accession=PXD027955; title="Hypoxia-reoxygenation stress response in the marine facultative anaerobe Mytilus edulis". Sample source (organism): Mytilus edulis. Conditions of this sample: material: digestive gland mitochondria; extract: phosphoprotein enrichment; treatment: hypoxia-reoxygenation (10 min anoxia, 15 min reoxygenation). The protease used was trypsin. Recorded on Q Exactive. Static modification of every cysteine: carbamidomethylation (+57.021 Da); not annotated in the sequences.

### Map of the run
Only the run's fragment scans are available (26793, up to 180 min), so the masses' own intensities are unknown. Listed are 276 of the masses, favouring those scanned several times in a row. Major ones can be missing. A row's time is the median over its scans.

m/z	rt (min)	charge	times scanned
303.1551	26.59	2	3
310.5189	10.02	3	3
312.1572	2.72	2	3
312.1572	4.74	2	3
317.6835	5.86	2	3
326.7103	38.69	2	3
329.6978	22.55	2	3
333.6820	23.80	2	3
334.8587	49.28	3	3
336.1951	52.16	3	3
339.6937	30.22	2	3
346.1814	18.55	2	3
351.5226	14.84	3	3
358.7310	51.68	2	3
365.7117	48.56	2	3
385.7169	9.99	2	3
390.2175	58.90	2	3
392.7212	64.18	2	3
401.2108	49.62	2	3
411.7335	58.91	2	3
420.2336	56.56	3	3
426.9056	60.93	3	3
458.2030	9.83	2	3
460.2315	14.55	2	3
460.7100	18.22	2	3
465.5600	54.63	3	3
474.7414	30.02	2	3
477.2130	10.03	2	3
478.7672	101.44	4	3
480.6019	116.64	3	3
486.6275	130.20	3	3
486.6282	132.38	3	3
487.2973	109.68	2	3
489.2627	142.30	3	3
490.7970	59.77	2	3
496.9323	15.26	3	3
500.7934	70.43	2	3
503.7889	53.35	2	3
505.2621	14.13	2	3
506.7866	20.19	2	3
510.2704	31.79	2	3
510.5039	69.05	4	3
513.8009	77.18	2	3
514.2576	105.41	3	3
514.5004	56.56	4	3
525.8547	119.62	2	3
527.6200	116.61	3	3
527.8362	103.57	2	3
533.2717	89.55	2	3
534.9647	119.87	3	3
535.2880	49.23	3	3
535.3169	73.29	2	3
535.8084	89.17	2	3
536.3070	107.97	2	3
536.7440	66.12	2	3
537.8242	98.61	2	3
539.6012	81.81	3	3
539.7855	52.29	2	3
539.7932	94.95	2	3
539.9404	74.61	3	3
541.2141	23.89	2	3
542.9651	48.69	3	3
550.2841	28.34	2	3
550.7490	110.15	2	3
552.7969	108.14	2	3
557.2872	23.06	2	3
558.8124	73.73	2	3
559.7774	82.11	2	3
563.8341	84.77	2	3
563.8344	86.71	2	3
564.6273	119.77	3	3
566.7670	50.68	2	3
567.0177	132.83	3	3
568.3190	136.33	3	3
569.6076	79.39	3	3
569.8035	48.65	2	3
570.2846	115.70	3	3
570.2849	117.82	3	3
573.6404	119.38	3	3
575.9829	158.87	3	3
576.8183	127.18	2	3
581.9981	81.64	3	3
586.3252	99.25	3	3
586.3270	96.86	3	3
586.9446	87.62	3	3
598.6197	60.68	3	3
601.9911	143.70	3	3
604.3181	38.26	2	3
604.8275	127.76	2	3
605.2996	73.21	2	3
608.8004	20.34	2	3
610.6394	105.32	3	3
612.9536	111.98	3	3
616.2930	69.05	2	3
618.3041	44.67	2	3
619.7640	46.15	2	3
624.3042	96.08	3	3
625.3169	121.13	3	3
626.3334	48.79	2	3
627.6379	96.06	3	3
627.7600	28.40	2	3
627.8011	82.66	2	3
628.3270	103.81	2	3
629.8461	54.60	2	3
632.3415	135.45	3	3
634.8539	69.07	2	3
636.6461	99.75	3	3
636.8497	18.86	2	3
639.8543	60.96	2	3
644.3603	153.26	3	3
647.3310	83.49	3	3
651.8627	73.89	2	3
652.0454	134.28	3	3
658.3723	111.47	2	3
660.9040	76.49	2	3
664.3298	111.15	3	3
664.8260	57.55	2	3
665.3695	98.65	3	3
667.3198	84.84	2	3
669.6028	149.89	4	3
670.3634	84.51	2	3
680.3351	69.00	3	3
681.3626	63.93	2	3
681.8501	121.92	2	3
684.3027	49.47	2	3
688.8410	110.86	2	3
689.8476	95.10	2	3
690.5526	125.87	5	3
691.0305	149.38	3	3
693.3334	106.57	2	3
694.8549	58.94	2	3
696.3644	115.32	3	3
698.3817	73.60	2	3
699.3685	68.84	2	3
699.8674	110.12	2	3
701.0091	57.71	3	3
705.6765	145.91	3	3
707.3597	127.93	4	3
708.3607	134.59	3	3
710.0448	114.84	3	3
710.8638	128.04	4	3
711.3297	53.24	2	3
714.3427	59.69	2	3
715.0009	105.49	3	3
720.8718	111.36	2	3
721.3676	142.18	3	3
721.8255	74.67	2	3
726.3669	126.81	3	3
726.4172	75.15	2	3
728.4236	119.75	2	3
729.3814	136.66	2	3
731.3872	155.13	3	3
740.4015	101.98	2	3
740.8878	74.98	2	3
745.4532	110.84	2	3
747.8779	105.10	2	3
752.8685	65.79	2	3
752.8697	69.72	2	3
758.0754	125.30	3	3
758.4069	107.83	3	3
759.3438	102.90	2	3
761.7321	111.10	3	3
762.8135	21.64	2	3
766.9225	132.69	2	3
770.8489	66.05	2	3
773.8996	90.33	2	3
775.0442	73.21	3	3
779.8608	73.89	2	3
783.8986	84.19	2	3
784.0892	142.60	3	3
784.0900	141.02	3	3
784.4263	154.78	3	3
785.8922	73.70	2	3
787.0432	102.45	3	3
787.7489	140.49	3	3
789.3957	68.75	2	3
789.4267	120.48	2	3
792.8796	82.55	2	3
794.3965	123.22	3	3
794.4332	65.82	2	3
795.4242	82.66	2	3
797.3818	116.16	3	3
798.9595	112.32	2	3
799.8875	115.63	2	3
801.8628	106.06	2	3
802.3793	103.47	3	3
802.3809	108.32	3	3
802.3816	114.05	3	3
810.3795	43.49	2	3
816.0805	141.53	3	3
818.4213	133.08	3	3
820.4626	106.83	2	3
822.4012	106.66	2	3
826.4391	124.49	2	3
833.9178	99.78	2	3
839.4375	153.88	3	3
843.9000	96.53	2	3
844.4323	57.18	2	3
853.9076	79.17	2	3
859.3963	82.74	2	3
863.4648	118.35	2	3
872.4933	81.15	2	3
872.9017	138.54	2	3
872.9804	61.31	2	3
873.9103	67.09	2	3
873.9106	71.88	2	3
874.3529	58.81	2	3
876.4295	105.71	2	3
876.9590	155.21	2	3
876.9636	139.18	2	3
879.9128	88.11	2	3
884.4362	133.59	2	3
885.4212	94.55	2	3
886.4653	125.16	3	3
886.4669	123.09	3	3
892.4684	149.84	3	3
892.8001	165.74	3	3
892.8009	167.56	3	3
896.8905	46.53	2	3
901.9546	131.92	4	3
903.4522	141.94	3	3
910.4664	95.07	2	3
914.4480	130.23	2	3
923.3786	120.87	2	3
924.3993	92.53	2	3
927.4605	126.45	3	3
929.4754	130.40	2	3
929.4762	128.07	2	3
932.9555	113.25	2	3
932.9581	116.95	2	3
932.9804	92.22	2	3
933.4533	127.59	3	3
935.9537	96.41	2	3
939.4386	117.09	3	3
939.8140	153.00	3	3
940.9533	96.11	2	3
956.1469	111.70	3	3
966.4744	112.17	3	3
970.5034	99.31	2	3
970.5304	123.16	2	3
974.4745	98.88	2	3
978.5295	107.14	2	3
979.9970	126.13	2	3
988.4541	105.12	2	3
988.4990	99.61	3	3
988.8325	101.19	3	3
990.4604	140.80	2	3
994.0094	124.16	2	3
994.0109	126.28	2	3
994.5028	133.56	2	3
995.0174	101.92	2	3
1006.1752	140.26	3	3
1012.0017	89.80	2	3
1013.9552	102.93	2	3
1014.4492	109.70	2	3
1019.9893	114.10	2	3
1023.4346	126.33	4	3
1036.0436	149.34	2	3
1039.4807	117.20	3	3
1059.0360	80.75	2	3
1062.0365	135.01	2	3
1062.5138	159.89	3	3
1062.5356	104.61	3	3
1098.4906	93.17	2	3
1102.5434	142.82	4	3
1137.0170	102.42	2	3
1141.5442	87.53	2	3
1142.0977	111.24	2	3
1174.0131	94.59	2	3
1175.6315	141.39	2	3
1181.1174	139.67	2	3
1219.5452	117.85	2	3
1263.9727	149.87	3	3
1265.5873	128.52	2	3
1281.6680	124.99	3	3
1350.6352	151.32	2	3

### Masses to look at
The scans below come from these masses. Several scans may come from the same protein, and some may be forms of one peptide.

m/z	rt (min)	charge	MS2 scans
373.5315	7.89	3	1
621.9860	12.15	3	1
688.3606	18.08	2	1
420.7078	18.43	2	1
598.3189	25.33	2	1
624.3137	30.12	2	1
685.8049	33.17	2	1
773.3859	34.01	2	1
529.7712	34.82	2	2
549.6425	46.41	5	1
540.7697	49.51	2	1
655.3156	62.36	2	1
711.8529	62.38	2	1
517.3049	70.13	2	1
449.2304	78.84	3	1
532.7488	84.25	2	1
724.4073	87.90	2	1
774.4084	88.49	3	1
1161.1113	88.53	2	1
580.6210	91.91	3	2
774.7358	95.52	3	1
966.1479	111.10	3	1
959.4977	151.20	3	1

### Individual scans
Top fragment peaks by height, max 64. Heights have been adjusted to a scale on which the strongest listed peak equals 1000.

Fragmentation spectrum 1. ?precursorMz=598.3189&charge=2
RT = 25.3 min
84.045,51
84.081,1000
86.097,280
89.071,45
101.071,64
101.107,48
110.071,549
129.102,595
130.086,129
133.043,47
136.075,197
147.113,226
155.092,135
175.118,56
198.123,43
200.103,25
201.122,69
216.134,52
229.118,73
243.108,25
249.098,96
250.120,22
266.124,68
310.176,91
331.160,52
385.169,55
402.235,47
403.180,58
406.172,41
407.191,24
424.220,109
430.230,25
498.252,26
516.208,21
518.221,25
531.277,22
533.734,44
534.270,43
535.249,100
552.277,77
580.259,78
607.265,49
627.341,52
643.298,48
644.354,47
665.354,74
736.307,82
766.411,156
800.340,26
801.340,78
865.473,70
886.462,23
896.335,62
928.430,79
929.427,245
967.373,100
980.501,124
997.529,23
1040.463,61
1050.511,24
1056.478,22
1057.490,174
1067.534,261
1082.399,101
Match: not identified

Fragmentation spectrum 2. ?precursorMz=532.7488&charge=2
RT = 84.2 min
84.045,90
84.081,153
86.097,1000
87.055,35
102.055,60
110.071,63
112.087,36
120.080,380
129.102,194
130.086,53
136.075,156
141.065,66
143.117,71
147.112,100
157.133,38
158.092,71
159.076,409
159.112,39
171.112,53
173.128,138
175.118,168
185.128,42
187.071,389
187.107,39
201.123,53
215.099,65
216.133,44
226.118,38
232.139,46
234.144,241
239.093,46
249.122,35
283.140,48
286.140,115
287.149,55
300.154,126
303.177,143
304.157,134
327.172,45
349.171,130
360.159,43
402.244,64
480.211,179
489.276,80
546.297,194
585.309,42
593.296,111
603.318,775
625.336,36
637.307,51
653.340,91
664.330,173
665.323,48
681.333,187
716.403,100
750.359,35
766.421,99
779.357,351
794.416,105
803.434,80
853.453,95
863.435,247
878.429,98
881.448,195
Match: DAVDALMDSK
Conf.: 99%
Protein: Translocation protein SEC62 (MEDL_47116, A0A8S3U0C8)
Annotated peaks:
* 84.081 = Imm-K-NH3
* 86.097 = Imm-L/I
* 129.102 = y1-H2O
* 130.086 = y1-NH3
* 147.112 = y1
* 159.076 = a2
* 187.071 = b2
* 216.133 = y2-H2O
* 234.144 = y2
* 286.140 = b3
* 300.154 = int. DAL
* 349.171 = y3
* 360.159 = int. LMD
* 480.211 = y4
* 593.296 = y5
* 664.330 = y6
* 779.357 = y7
* 878.429 = y8

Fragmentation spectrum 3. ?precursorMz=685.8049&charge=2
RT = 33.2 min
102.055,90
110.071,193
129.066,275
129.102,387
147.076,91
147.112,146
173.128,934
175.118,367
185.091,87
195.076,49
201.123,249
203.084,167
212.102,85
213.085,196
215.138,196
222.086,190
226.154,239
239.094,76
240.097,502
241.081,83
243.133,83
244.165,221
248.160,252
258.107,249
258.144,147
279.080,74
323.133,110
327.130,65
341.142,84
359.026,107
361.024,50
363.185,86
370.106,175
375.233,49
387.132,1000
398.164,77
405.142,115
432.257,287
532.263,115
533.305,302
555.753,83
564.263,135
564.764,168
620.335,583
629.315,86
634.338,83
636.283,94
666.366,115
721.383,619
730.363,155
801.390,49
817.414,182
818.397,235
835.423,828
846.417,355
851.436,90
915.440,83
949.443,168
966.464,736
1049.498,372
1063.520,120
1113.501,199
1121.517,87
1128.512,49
Match: EQM(+15.99)MNTSTGSLR
Conf.: 99%
Protein: DLG1 (MEDL_20733, A0A8S3RHZ5)
Annotated peaks:
* 102.055 = a1
* 173.128 = int. SL-CO
* 175.118 = y1
* 201.123 = int. SL
* 240.097 = b2-H2O
* 241.081 = b2-NH3
* 258.107 = b2
* 258.144 = int. GSL
* 279.080 = int. M(+15.99)M
* 341.142 = b3-CH4SO
* 375.233 = y3
* 387.132 = b3-H2O
* 405.142 = b3
* 432.257 = y4
* 533.305 = y5
* 620.335 = y6
* 721.383 = y7
* 817.414 = y8-H2O
* 818.397 = y8-NH3
* 835.423 = y8
* 949.443 = y9-NH3
* 966.464 = y9
* 1049.498 = y10-CH4SO
* 1113.501 = y10

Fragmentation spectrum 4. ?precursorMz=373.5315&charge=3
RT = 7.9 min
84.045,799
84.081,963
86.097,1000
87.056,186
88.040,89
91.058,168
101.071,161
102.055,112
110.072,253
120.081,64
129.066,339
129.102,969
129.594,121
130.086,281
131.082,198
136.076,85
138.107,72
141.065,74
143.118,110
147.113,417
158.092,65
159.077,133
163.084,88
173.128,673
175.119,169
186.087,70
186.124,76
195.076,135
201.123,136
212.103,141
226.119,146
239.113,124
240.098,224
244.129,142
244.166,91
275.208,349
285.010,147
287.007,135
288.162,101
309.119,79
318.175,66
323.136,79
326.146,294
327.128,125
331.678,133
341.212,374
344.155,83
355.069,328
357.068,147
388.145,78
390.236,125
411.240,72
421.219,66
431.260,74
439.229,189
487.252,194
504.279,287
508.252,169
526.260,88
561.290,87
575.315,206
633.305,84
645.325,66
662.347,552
Match: QQSLSANDKK
Conf.: 99%
Protein: DLG1 (MEDL_20733, A0A8S3RHZ5)
Annotated peaks:
* 84.045 = Imm-Q-NH3
* 84.081 = Imm-K-NH3
* 86.097 = Imm-L/I
* 87.056 = Imm-N
* 88.040 = Imm-D
* 101.071 = a1
* 129.102 = y1-H2O
* 129.594 = y2-NH3++
* 130.086 = y1-NH3
* 138.107 = y2++
* 147.113 = y1
* 239.113 = b2-H2O
* 240.098 = b2-NH3
* 244.129 = y4-NH3++
* 275.208 = y2
* 288.162 = y5++
* 326.146 = b3-H2O
* 327.128 = b3-NH3
* 331.678 = y6++
* 344.155 = b3
* 388.145 = int. SAND
* 390.236 = y3
* 439.229 = b4-H2O
* 487.252 = y4-NH3
* 504.279 = y4
* 526.260 = b5-H2O
* 575.315 = y5
* 645.325 = y6-NH3
* 662.347 = y6

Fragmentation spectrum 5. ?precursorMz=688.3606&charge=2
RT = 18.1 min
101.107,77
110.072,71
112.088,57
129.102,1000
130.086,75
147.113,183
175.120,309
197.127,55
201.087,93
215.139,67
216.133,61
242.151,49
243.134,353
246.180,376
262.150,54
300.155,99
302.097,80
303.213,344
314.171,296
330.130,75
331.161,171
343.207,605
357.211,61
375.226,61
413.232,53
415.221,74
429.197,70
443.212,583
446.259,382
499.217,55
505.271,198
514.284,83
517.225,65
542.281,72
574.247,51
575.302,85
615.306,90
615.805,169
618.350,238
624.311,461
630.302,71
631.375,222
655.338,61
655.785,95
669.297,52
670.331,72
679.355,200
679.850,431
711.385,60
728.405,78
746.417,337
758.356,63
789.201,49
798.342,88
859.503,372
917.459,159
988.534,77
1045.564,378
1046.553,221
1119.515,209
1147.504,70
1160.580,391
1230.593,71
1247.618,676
Match: KSDGEIQISDRK
Conf.: 99%
Protein: Translocation protein SEC62 (MEDL_47116, A0A8S3U0C8)
Annotated peaks:
* 101.107 = a1
* 112.088 = Imm-R-NH3
* 129.102 = y1-H2O
* 130.086 = y1-NH3
* 147.113 = y1
* 215.139 = int. EI-CO
* 216.133 = b2
* 242.151 = int. IQ
* 243.134 = int. EI
* 300.155 = int. GEI
* 302.097 = int. DGE
* 303.213 = y2
* 331.161 = b3
* 499.217 = b5-H2O
* 505.271 = y4
* 514.284 = y9-H2O++
* 517.225 = b5
* 615.306 = b11++
* 615.805 = y11-NH3++
* 618.350 = y5
* 624.311 = y11++
* 630.302 = b6
* 679.355 = parent-H2O++
* 679.850 = parent-NH3++
* 728.405 = y6-H2O
* 746.417 = y6
* 758.356 = b7
* 859.503 = y7
* 988.534 = y8
* 1045.564 = y9
* 1160.580 = y10
* 1230.593 = y11-NH3
* 1247.618 = y11

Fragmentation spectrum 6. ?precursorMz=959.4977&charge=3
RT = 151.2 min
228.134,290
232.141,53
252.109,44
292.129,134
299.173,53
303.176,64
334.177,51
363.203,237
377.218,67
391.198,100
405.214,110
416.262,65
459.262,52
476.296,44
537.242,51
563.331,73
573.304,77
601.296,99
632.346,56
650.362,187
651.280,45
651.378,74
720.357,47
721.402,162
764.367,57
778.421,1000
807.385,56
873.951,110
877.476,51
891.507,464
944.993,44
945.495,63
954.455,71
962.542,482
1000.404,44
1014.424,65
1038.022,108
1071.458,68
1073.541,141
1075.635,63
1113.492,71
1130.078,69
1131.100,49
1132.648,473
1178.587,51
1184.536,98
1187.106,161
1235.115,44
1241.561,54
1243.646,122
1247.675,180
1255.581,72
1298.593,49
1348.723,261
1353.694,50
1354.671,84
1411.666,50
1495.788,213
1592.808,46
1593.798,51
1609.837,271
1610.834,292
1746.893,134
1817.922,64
Match: VAGYLNLAADAAHNFTDGLAIGASFLAGR
Conf.: 99%
Protein: SLC39A7 (MEDL_18803, A0A8S3R576)
Annotated peaks:
* 228.134 = b3
* 232.141 = y2
* 252.109 = int. HN
* 292.129 = int. AGY
* 299.173 = int. NLA
* 303.176 = y3
* 334.177 = int. GYL
* 363.203 = a4
* 391.198 = b4
* 405.214 = int. AGYL
* 416.262 = y4
* 563.331 = y5
* 601.296 = b6-NH3
* 632.346 = y6-H2O
* 650.362 = y6
* 721.402 = y7
* 778.421 = y8
* 873.951 = y17++
* 891.507 = y9
* 944.993 = y19++
* 945.495 = y19++ 13C
* 962.542 = y10
* 1038.022 = y21++
* 1073.541 = y22++
* 1075.635 = y11
* 1130.078 = y23++
* 1132.648 = y12
* 1178.587 = y24-NH3++
* 1187.106 = y24++
* 1243.646 = y25++
* 1247.675 = y13
* 1348.723 = y14
* 1353.694 = y27++
* 1495.788 = y15
* 1592.808 = y16-NH3
* 1609.837 = y16
* 1610.834 = y16 13C
* 1746.893 = y17
* 1817.922 = y18

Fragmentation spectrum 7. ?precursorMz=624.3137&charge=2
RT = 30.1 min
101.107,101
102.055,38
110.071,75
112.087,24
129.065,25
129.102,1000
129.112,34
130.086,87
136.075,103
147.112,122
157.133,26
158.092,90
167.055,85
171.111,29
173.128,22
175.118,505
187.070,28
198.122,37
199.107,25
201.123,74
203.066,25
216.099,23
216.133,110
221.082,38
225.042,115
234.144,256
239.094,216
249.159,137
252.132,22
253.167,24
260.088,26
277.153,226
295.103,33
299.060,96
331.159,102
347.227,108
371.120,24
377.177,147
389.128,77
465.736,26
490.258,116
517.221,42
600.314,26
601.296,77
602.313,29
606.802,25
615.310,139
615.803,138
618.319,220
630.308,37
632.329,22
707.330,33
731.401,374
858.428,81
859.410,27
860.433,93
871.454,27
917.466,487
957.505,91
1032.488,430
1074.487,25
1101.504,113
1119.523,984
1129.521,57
Against scan 5, the neutral mass is about 128.09 Da lighter. Shared peaks include scan 5's b2, b3, b5 and b6. Shifted by that mass: that scan's y2 to 175.118 (y1 here), y4 to 377.177 (y3 here), y5 to 490.258 (y4 here), y6 to 618.319 (y5 here), y7 to 731.401 (y6 here).
Match: KSDGEIQISDR
Conf.: 99%
Protein: Translocation protein SEC62 (MEDL_47116, A0A8S3U0C8)
Annotated peaks:
* 101.107 = a1
* 102.055 = Imm-E
* 112.087 = Imm-R-NH3
* 129.112 = Imm-R
* 158.092 = y1-NH3
* 173.128 = int. IS-CO
* 175.118 = y1
* 187.070 = int. GE
* 198.122 = b2-H2O
* 199.107 = b2-NH3
* 201.123 = int. IS
* 203.066 = int. SD
* 216.133 = b2
* 260.088 = int. SDG
* 331.159 = b3
* 377.177 = y3
* 389.128 = int. SDGE
* 490.258 = y4
* 517.221 = b5
* 600.314 = y5-H2O
* 601.296 = y5-NH3
* 602.313 = a6
* 615.310 = parent-H2O++
* 615.803 = parent-NH3++
* 618.319 = y5
* 630.308 = b6
* 731.401 = y6
* 860.433 = y7
* 871.454 = b8
* 917.466 = y8
* 1032.488 = y9
* 1101.504 = y10-H2O
* 1119.523 = y10

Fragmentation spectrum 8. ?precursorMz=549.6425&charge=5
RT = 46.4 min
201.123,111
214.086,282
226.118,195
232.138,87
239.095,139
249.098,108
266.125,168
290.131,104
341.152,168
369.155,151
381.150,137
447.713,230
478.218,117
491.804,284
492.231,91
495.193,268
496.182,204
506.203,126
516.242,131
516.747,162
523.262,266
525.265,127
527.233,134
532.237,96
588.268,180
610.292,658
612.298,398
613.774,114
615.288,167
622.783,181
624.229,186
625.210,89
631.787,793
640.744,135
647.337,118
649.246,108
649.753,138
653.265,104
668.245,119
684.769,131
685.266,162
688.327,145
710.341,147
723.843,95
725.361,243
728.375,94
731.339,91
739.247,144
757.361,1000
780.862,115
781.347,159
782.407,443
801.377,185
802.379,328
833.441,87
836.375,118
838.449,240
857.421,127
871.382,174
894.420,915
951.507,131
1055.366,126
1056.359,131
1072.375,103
Match: unknown

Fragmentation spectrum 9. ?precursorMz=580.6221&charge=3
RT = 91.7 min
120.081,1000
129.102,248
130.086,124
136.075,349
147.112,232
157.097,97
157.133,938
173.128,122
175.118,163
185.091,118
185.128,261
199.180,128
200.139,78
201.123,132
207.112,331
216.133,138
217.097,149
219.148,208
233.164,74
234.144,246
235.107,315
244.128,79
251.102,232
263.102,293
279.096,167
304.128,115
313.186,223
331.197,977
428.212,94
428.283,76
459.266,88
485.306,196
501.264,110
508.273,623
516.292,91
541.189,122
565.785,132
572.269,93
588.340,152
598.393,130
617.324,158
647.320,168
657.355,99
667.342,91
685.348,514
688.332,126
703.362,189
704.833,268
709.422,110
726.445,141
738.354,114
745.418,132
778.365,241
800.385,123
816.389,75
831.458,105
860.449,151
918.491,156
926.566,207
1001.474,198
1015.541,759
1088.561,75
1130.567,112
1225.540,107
Match: ALFDYDPSKDSGLPSK
Conf.: 99%
Protein: DLG1 (MEDL_20733, A0A8S3RHZ5)
Annotated peaks:
* 120.081 = Imm-F
* 129.102 = y1-H2O
* 130.086 = y1-NH3
* 136.075 = Imm-Y
* 147.112 = y1
* 157.097 = y3-H2O++
* 157.133 = a2
* 185.091 = int. PS
* 185.128 = b2
* 216.133 = y2-H2O
* 234.144 = y2
* 235.107 = int. FD-CO
* 244.128 = int. KD
* 251.102 = int. DY-CO
* 263.102 = int. FD
* 279.096 = int. DY
* 313.186 = y3-H2O
* 331.197 = y3
* 428.212 = int. DPSK
* 508.273 = y10++
* 541.189 = int. FDYD
* 565.785 = y11++
* 572.269 = int. PSKDSG
* 588.340 = y6
* 647.320 = y12++
* 685.348 = y7-H2O
* 703.362 = y7
* 704.833 = y13++
* 778.365 = y14++
* 831.458 = y8
* 918.491 = y9
* 1015.541 = y10
* 1130.567 = y11

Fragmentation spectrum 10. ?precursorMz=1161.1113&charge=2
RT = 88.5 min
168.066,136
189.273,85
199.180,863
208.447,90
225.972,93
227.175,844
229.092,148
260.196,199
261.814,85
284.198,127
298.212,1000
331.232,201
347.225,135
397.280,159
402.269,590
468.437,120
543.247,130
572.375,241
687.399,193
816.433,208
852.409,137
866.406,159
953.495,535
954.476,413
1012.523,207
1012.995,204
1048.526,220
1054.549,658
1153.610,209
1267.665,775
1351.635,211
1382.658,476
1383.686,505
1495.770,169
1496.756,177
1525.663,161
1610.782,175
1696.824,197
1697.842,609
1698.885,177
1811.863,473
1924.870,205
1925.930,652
Match: LIAVNNSNLDNVTHEDAVAALK
Conf.: 99%
Protein: DLG1 (MEDL_20733, A0A8S3RHZ5)
Annotated peaks:
* 199.180 = a2
* 227.175 = b2
* 229.092 = int. NN
* 260.196 = y2
* 284.198 = int. IAV
* 298.212 = b3
* 331.232 = y3
* 397.280 = b4
* 402.269 = y4
* 572.375 = y6
* 687.399 = y7
* 816.433 = y8
* 866.406 = b16-H2O++
* 953.495 = y9
* 1054.549 = b10
* 1153.610 = y11
* 1267.665 = b12
* 1495.770 = y14
* 1696.824 = y16

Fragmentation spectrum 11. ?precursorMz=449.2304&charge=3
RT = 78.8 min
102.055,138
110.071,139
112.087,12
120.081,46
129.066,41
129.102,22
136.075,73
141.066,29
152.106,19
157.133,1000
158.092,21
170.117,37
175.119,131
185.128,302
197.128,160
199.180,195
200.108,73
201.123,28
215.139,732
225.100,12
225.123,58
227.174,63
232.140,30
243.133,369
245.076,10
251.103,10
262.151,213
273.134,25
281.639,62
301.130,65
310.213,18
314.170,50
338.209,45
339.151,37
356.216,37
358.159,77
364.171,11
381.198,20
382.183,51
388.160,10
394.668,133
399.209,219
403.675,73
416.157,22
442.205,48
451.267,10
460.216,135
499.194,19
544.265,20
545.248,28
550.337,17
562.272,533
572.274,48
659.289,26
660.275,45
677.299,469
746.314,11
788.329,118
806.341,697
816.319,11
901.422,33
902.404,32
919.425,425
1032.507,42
Match: ALELLEDYHSR
Conf.: 99%
Protein: DLG1 (MEDL_20733, A0A8S3RHZ5)
Annotated peaks:
* 102.055 = Imm-E
* 110.071 = Imm-H
* 112.087 = Imm-R-NH3
* 136.075 = Imm-Y
* 157.133 = a2
* 158.092 = y1-NH3
* 175.119 = y1
* 185.128 = b2
* 199.180 = int. LL-CO
* 200.108 = y3++
* 215.139 = int. LE-CO
* 225.123 = int. LE-H2O
* 227.174 = int. LL
* 243.133 = int. LE
* 245.076 = int. ED
* 262.151 = y2
* 273.134 = int. YH-CO
* 281.639 = y4++
* 301.130 = int. YH
* 314.170 = b3
* 338.209 = int. LEL-H2O
* 339.151 = y5++
* 356.216 = int. LEL
* 358.159 = int. LED
* 381.198 = y3-H2O
* 382.183 = y3-NH3
* 388.160 = int. YHS
* 394.668 = y6-H2O++
* 399.209 = y3
* 403.675 = y6++
* 416.157 = int. DYH
* 460.216 = y7++
* 544.265 = y4-H2O
* 545.248 = y4-NH3
* 562.272 = y4
* 572.274 = y9-H2O++
* 659.289 = y5-H2O
* 660.275 = y5-NH3
* 677.299 = y5
* 788.329 = y6-H2O
* 806.341 = y6
* 901.422 = y7-H2O
* 902.404 = y7-NH3
* 919.425 = y7
* 1032.507 = y8

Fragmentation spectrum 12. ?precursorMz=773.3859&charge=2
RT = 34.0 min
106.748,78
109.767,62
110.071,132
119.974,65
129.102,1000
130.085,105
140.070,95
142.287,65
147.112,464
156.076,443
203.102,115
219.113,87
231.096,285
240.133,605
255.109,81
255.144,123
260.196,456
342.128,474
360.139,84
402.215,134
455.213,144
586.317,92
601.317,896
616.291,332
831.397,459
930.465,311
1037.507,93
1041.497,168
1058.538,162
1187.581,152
Match: TEEKQVTEPEDIK
Conf.: 99%
Protein: SLC39A7 (MEDL_18803, A0A8S3R576)
Annotated peaks:
* 129.102 = y1-H2O
* 130.085 = y1-NH3
* 147.112 = y1
* 203.102 = a2
* 231.096 = b2
* 260.196 = y2
* 342.128 = b3-H2O
* 360.139 = b3
* 455.213 = int. PEDI
* 601.317 = y5
* 616.291 = b5
* 1041.497 = y9-NH3
* 1058.538 = y9

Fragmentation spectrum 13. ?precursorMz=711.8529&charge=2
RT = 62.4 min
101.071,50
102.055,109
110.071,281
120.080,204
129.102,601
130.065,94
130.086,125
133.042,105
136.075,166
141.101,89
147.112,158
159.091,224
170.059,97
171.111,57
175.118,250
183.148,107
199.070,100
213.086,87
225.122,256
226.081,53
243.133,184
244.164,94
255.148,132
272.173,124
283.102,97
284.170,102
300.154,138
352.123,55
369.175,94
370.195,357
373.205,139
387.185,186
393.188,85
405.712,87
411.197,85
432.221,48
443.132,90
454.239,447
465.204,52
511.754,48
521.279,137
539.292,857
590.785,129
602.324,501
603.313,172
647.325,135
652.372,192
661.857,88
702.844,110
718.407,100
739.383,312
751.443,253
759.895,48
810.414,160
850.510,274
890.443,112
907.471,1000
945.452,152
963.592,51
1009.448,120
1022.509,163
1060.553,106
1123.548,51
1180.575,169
Match: (+42.01)-SLGTDPAHGIQER
Conf.: 99%
Protein: DNAH (MEDL_47557, A0A8S3TML9)
Annotated peaks:
* 101.071 = Imm-Q
* 102.055 = a1
* 110.071 = Imm-H
* 171.111 = int. LG
* 175.118 = y1
* 213.086 = int. DP
* 225.122 = b2-H2O
* 243.133 = b2
* 300.154 = b3
* 370.195 = y6++
* 387.185 = int. LGTD
* 405.712 = y7++
* 411.197 = b8++
* 432.221 = y3
* 454.239 = y8++
* 511.754 = y9++
* 590.785 = y11++
* 602.324 = y5
* 647.325 = y12++
* 702.844 = parent-H2O++
* 739.383 = y6
* 810.414 = y7
* 890.443 = y8-NH3
* 907.471 = y8
* 1022.509 = y9
* 1123.548 = y10
* 1180.575 = y11
Further peaks fit a co-eluting peptide: ENGCLVVLPGTHK [z=2] - y1 147.112, y2 284.170, y5 539.292, y6 652.372, y7 751.443, y8 850.510, y9 963.592

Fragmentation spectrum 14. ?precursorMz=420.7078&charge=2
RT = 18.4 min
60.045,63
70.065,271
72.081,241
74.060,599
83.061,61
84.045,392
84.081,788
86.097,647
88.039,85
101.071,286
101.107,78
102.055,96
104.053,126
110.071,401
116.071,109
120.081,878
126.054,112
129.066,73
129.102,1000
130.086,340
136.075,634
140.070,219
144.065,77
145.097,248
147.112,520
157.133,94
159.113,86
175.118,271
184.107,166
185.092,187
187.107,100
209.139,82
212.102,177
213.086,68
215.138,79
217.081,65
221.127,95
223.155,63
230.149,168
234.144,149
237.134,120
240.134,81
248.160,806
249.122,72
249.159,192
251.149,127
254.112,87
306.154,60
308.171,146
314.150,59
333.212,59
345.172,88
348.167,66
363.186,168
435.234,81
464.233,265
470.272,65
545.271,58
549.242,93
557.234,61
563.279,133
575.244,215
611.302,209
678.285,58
Match: QTFTDTK
Conf.: 99%
Protein: PTCD2 (MEDL_17303, A0A8S3R165)
Annotated peaks:
* 74.060 = Imm-T
* 84.045 = Imm-Q-NH3
* 84.081 = Imm-K-NH3
* 88.039 = Imm-D
* 101.071 = a1
* 101.107 = Imm-K
* 120.081 = Imm-F
* 129.102 = y1-H2O
* 130.086 = y1-NH3
* 147.112 = y1
* 212.102 = b2-H2O
* 213.086 = b2-NH3
* 230.149 = y2-H2O
* 248.160 = y2
* 306.154 = y5++
* 345.172 = y3-H2O
* 348.167 = y6-NH3++
* 363.186 = y3
* 464.233 = y4
* 575.244 = b5-H2O
* 611.302 = y5

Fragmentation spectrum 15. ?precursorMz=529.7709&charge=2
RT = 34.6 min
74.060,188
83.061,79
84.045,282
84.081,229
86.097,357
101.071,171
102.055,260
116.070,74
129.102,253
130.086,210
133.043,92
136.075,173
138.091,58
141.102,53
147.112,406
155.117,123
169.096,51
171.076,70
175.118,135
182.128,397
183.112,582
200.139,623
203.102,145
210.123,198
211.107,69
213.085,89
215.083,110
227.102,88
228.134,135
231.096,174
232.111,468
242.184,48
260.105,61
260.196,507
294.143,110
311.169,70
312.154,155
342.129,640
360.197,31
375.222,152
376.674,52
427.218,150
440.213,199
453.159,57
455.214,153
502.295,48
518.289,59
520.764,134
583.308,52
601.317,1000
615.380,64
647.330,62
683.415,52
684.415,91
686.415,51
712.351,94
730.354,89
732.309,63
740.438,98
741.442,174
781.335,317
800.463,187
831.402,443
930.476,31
Compared with scan 12, the neutral mass is about 487.23 Da lighter. The peaks in common include scan 12's y1, y2 and y5.
Match: QVTEPEDIK
Conf.: 99%
Protein: SLC39A7 (MEDL_18803, A0A8S3R576)
Annotated peaks:
* 74.060 = Imm-T
* 84.045 = Imm-E-H2O
* 84.081 = Imm-K-NH3
* 86.097 = Imm-L/I
* 101.071 = a1
* 102.055 = Imm-E
* 129.102 = y1-H2O
* 130.086 = y1-NH3
* 147.112 = y1
* 200.139 = a2
* 203.102 = int. TE-CO
* 210.123 = b2-H2O
* 211.107 = b2-NH3
* 213.085 = int. TE-H2O
* 227.102 = int. EP
* 228.134 = b2
* 231.096 = int. TE
* 242.184 = y2-H2O
* 260.196 = y2
* 311.169 = b3-H2O
* 312.154 = b3-NH3
* 342.129 = int. PED
* 375.222 = y3
* 427.218 = int. VTEP
* 440.213 = b4-H2O
* 455.214 = int. PEDI
* 520.764 = parent-H2O++
* 583.308 = y5-H2O
* 601.317 = y5
* 712.351 = y6-H2O
* 730.354 = y6
* 781.335 = b7-H2O
* 831.402 = y7
* 930.476 = y8

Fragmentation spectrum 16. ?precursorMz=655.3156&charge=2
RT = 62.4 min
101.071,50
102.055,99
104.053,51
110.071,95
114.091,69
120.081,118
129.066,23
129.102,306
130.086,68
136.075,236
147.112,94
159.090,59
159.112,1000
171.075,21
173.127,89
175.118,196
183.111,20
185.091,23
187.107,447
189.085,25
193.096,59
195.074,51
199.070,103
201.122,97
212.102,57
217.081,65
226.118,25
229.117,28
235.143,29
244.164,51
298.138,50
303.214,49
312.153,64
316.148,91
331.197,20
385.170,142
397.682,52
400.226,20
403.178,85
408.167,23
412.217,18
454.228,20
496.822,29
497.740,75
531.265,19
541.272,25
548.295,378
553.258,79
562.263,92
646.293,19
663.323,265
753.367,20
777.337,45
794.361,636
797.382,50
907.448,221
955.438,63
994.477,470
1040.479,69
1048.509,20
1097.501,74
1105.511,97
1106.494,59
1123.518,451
Match: SVESIMDMNKR
Conf.: 99%
Protein: DLG1 (MEDL_20733, A0A8S3RHZ5)
Annotated peaks:
* 102.055 = Imm-E
* 104.053 = Imm-M
* 159.112 = a2
* 173.127 = int. SI-CO
* 175.118 = y1
* 183.111 = int. SI-H2O
* 187.107 = b2
* 189.085 = int. ES-CO
* 199.070 = int. ES-H2O
* 201.122 = int. SI
* 217.081 = int. ES
* 229.117 = int. VE
* 298.138 = b3-H2O
* 303.214 = y2
* 316.148 = b3
* 385.170 = b4-H2O
* 397.682 = y6++
* 400.226 = y3-NH3
* 403.178 = b4
* 454.228 = y7++
* 497.740 = y8++
* 531.265 = y4-NH3
* 548.295 = y4
* 553.258 = y9-H2O++
* 562.263 = y9++
* 646.293 = y5-NH3
* 663.323 = y5
* 777.337 = y6-NH3
* 794.361 = y6
* 907.448 = y7
* 994.477 = y8
* 1105.511 = y9-H2O
* 1106.494 = y9-NH3
* 1123.518 = y9

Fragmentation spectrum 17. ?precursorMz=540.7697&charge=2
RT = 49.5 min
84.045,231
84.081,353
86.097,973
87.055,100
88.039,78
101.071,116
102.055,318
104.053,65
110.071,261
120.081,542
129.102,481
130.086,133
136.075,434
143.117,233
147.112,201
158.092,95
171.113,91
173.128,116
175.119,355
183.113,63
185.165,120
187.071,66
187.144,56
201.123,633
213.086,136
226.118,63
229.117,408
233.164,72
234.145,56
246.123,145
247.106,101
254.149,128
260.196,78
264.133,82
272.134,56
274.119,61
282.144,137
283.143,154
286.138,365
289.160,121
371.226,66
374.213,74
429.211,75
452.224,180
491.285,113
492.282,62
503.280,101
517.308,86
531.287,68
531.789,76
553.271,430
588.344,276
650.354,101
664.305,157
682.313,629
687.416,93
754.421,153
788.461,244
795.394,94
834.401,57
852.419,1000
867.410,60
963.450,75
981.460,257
Match: VEGIETYGGR
Conf.: 99%
Protein: DNAH (MEDL_47557, A0A8S3TML9)
Annotated peaks:
* 84.045 = Imm-E-H2O
* 86.097 = Imm-L/I
* 102.055 = Imm-E
* 136.075 = Imm-Y
* 143.117 = int. GI-CO
* 158.092 = y1-NH3
* 171.113 = int. GI
* 175.119 = y1
* 187.071 = int. EG
* 201.123 = a2
* 229.117 = b2
* 272.134 = y3-NH3
* 286.138 = b3
* 289.160 = y3
* 452.224 = y4
* 553.271 = y5
* 664.305 = y6-H2O
* 682.313 = y6
* 795.394 = y7
* 834.401 = y8-H2O
* 852.419 = y8
* 963.450 = y9-H2O
* 981.460 = y9

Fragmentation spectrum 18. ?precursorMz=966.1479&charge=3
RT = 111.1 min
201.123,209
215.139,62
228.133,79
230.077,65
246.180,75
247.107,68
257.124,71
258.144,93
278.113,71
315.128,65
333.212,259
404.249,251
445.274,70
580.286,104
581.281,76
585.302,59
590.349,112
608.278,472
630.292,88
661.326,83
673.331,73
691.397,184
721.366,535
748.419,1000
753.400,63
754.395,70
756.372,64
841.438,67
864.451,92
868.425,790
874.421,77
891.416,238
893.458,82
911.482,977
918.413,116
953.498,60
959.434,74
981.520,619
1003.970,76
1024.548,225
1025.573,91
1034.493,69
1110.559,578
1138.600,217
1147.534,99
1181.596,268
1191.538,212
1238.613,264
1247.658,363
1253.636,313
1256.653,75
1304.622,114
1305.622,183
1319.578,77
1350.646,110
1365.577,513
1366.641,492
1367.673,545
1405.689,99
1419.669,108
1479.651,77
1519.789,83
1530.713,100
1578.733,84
Match: DIQNHLFIEAGQYNDNLYGTSVASVK
Conf.: 90%
Protein: DLG1 (MEDL_20733, A0A8S3RHZ5)
Annotated peaks:
* 201.123 = a2
* 228.133 = int. NL
* 230.077 = int. ND
* 246.180 = y2
* 257.124 = int. AGQ
* 258.144 = int. SVA
* 278.113 = int. YN
* 333.212 = y3
* 404.249 = y4
* 580.286 = a5
* 590.349 = y6
* 608.278 = b5
* 691.397 = y7
* 721.366 = b6
* 748.419 = y8
* 756.372 = b13-H2O++
* 868.425 = b7
* 893.458 = y9-H2O
* 911.482 = y9
* 981.520 = b8
* 1110.559 = b9
* 1138.600 = y11
* 1181.596 = b10
* 1238.613 = b11
* 1253.636 = y12
* 1350.646 = y13-NH3
* 1366.641 = b25-H2O++
* 1367.673 = y13

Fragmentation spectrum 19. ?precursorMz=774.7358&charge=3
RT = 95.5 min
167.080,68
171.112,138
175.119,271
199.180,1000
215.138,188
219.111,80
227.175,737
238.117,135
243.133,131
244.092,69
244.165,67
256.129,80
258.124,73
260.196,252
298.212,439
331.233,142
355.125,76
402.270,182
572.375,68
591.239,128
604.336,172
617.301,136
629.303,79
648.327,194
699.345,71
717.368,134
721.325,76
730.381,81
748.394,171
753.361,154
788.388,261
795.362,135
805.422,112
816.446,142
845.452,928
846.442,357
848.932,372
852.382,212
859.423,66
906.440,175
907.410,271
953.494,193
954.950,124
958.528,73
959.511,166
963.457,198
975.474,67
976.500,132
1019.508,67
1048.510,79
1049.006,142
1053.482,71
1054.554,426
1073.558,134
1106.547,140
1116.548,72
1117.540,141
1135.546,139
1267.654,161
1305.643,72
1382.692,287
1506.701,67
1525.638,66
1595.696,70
Compared with scan 10, this peptide measures about 0.98 Da heavier. The peaks in common include scan 10's b2, b3, y2, y3, y4, y6, y8 and y9.
Match: LIAVNN(+0.98)SNLDNVTHEDAVAALK
Conf.: 90%
Protein: DLG1 (MEDL_20733, A0A8S3RHZ5)
Annotated peaks:
* 171.112 = int. AV
* 199.180 = a2
* 227.175 = b2
* 260.196 = y2
* 298.212 = b3
* 331.233 = y3
* 402.270 = y4
* 572.375 = y6
* 699.345 = y20+++
* 748.394 = y14++
* 805.422 = y15++
* 816.446 = y8
* 848.932 = y16++
* 906.440 = y17++
* 953.494 = y9
* 954.950 = y18-NH3++
* 963.457 = y18++
* 1048.510 = y20++
* 1049.006 = y20++ 13C
* 1054.554 = y10
* 1267.654 = y12
* 1382.692 = y13

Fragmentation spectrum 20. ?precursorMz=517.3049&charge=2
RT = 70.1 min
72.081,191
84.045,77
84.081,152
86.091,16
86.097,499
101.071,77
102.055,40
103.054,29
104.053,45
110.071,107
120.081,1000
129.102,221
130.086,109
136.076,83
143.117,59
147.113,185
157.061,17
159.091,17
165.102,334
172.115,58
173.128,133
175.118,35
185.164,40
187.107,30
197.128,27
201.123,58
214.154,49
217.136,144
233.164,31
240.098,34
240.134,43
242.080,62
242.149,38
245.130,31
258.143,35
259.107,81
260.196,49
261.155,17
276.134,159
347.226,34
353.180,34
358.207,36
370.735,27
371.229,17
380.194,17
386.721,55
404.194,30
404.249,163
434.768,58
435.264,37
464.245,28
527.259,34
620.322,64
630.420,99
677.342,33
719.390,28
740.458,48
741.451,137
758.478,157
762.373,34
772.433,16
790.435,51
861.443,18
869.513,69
Match: FQQILGSIK
Conf.: 99%
Protein: DNAH (MEDL_47557, A0A8S3TML9)
Annotated peaks:
* 84.045 = Imm-Q-NH3
* 84.081 = Imm-K-NH3
* 86.097 = Imm-L/I
* 101.071 = Imm-Q
* 120.081 = Imm-F
* 129.102 = y1-H2O
* 130.086 = y1-NH3
* 147.113 = y1
* 173.128 = int. SI-CO
* 201.123 = int. SI
* 214.154 = int. QI-CO
* 240.134 = int. LGS-H2O
* 242.149 = int. QI
* 258.143 = int. LGS
* 259.107 = b2-NH3
* 260.196 = y2
* 276.134 = b2
* 347.226 = y3
* 370.735 = y7-H2O++
* 371.229 = y7-NH3++
* 404.194 = b3
* 404.249 = y4
* 434.768 = y8-H2O++
* 435.264 = y8-NH3++
* 630.420 = y6
* 740.458 = y7-H2O
* 741.451 = y7-NH3
* 758.478 = y7
* 869.513 = y8-NH3

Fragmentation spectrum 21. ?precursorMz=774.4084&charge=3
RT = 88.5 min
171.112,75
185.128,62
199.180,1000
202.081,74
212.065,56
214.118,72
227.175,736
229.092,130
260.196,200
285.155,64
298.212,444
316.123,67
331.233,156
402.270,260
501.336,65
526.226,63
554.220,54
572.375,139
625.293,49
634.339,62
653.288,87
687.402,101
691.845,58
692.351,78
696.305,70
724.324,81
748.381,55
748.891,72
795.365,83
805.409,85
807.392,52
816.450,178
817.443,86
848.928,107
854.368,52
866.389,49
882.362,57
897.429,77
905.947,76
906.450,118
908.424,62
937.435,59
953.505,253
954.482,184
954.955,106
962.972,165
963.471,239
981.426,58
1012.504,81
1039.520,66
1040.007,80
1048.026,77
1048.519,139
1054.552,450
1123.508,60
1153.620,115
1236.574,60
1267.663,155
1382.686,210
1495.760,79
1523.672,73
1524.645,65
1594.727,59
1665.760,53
Same neutral mass as scan 10, at another charge and at about the same time. The peaks in common include that scan's y3, y4, y6, y7, y8, y9, y11 and y14.
Match: LIAVNNSNLDNVTHEDAVAALK
Conf.: 99%
Protein: DLG1 (MEDL_20733, A0A8S3RHZ5)
Annotated peaks:
* 171.112 = int. AV
* 185.128 = int. IA
* 199.180 = a2
* 202.081 = int. NS
* 214.118 = int. VN
* 227.175 = b2
* 229.092 = int. NN
* 260.196 = y2
* 285.155 = int. AVN
* 298.212 = b3
* 316.123 = int. NNS
* 331.233 = y3
* 402.270 = y4
* 501.336 = y5
* 572.375 = y6
* 634.339 = y12++
* 687.402 = y7
* 691.845 = y13++
* 692.351 = y13++ 13C
* 748.381 = y14++
* 805.409 = y15++
* 816.450 = y8
* 848.928 = y16++
* 897.429 = y17-NH3++
* 905.947 = y17++
* 906.450 = y17++ 13C
* 953.505 = y9
* 962.972 = y18++
* 963.471 = y18++ 13C
* 1012.504 = y19++
* 1039.520 = y20-NH3++
* 1048.026 = y20++
* 1048.519 = y20++ 13C
* 1054.552 = b10
* 1153.620 = y11
* 1267.663 = b12
* 1382.686 = y13
* 1495.760 = y14

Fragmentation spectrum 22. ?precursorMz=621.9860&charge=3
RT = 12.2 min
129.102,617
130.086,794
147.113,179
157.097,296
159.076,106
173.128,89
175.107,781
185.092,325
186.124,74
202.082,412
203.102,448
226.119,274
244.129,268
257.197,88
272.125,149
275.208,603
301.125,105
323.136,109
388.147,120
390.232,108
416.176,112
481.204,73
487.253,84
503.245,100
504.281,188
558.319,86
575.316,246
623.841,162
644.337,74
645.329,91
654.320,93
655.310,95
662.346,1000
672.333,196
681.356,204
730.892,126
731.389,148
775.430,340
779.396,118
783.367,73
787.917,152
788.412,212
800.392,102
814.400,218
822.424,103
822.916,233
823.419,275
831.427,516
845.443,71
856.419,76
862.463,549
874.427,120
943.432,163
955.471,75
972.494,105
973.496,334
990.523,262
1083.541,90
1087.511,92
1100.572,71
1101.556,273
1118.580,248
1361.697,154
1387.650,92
Compared with scan 4, the neutral mass is about 745.36 Da heavier. Recurring here: scan 4's y1, y2, y3, y4, y5 and y6.
Match: TTSNVDKQQSLSANDKK
Conf.: 99%
Protein: DLG1 (MEDL_20733, A0A8S3RHZ5)
Annotated peaks:
* 129.102 = y1-H2O
* 130.086 = y1-NH3
* 147.113 = y1
* 159.076 = int. SA
* 175.107 = a2
* 185.092 = b2-H2O
* 202.082 = int. SN
* 203.102 = b2
* 244.129 = y4-NH3++
* 257.197 = y2-H2O
* 272.125 = b3-H2O
* 275.208 = y2
* 388.147 = int. SAND
* 390.232 = y3
* 416.176 = int. SNVD
* 487.253 = y4-NH3
* 503.245 = b5
* 504.281 = y4
* 575.316 = y5
* 623.841 = y11++
* 644.337 = y6-H2O
* 662.346 = y6
* 681.356 = y12++
* 730.892 = y13++
* 731.389 = y13++ 13C
* 775.430 = y7
* 779.396 = y14-NH3++
* 787.917 = y14++
* 788.412 = y14++ 13C
* 822.424 = y15-H2O++
* 822.916 = y15-NH3++
* 823.419 = y15-NH3++ 13C
* 831.427 = y15++
* 845.443 = y8-NH3
* 856.419 = b8-H2O
* 862.463 = y8
* 874.427 = b8
* 973.496 = y9-NH3
* 990.523 = y9
* 1100.572 = y10-H2O
* 1101.556 = y10-NH3
* 1118.580 = y10
* 1361.697 = y12

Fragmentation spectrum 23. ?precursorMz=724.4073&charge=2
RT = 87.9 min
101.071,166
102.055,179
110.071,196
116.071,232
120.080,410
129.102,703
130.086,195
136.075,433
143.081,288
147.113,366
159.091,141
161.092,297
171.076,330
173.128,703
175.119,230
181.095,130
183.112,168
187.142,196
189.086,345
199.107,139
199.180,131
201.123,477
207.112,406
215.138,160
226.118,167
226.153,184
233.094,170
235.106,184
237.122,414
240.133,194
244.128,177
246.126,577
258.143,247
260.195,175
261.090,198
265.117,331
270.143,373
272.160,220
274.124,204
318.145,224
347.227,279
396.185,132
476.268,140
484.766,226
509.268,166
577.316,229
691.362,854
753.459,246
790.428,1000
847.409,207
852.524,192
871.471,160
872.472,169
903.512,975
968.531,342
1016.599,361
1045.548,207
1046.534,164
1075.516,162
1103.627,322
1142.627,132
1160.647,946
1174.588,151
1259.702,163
Match: STVGSLLVNTESLK
Conf.: 99%
Protein: DNAH (MEDL_47557, A0A8S3TML9)
Annotated peaks:
* 102.055 = Imm-E
* 129.102 = y1-H2O
* 130.086 = y1-NH3
* 147.113 = y1
* 161.092 = a2
* 171.076 = b2-H2O
* 189.086 = b2
* 226.118 = int. VGS-H2O
* 240.133 = int. TVG-H2O
* 244.128 = int. VGS
* 258.143 = int. TVG
* 260.195 = y2
* 270.143 = b3-H2O
* 347.227 = y3
* 476.268 = y4
* 577.316 = y5
* 691.362 = y6
* 790.428 = y7
* 903.512 = y8
* 1016.599 = y9
* 1103.627 = y10
* 1160.647 = y11

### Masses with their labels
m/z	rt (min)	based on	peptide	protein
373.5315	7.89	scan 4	QQSLSANDKK	DLG1 (A0A8S3RHZ5)
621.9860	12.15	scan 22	TTSNVDKQQSLSANDKK	DLG1 (A0A8S3RHZ5)
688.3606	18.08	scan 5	KSDGEIQISDRK	Translocation protein SEC62 (A0A8S3U0C8)
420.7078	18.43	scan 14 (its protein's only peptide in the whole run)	QTFTDTK	PTCD2 (A0A8S3R165) (rests on one peptide)
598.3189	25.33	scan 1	unlabelled	-
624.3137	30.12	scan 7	KSDGEIQISDR	Translocation protein SEC62 (A0A8S3U0C8)
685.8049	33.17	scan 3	EQM(+15.99)MNTSTGSLR	DLG1 (A0A8S3RHZ5)
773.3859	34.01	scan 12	TEEKQVTEPEDIK	SLC39A7 (A0A8S3R576)
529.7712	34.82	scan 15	QVTEPEDIK	SLC39A7 (A0A8S3R576)
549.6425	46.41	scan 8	unlabelled	-
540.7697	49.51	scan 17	VEGIETYGGR	DNAH (A0A8S3TML9)
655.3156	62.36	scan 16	SVESIMDMNKR	DLG1 (A0A8S3RHZ5)
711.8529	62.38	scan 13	(+42.01)-SLGTDPAHGIQER	DNAH (A0A8S3TML9)
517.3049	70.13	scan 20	FQQILGSIK	DNAH (A0A8S3TML9)
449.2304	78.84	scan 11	ALELLEDYHSR	DLG1 (A0A8S3RHZ5)
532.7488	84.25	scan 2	DAVDALMDSK	Translocation protein SEC62 (A0A8S3U0C8)
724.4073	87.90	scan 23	STVGSLLVNTESLK	DNAH (A0A8S3TML9)
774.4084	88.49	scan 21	LIAVNNSNLDNVTHEDAVAALK	DLG1 (A0A8S3RHZ5)
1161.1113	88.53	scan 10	LIAVNNSNLDNVTHEDAVAALK	DLG1 (A0A8S3RHZ5)
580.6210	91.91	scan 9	ALFDYDPSKDSGLPSK	DLG1 (A0A8S3RHZ5)
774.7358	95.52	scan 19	LIAVNN(+0.98)SNLDNVTHEDAVAALK	DLG1 (A0A8S3RHZ5)
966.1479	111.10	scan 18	DIQNHLFIEAGQYNDNLYGTSVASVK	DLG1 (A0A8S3RHZ5)
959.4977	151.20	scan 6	VAGYLNLAADAAHNFTDGLAIGASFLAGR	SLC39A7 (A0A8S3R576)

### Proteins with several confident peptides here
- Scans 2, 5 and 7: 3 peptides of Translocation protein SEC62 (MEDL_47116, A0A8S3U0C8). These scans cover residues 160-169 and 173-184 of its 495 residues.
- Scans 3, 4, 9, 10, 11, 16, 18, 19, 21 and 22: 8 peptides of DLG1 (MEDL_20733, A0A8S3RHZ5). These scans cover residues 11-21, 329-350, 525-536, 547-562, 623-639, 754-779 and 816-826 of its 886 residues.
- Scans 6, 12 and 15: 3 peptides of SLC39A7 (MEDL_18803, A0A8S3R576). These scans cover residues 270-311 of its 428 residues.
- Scans 13, 17, 20 and 23: 4 peptides of DNAH (MEDL_47557, A0A8S3TML9). These scans cover residues 2-14, 30-43 and 348-366 of its 404 residues.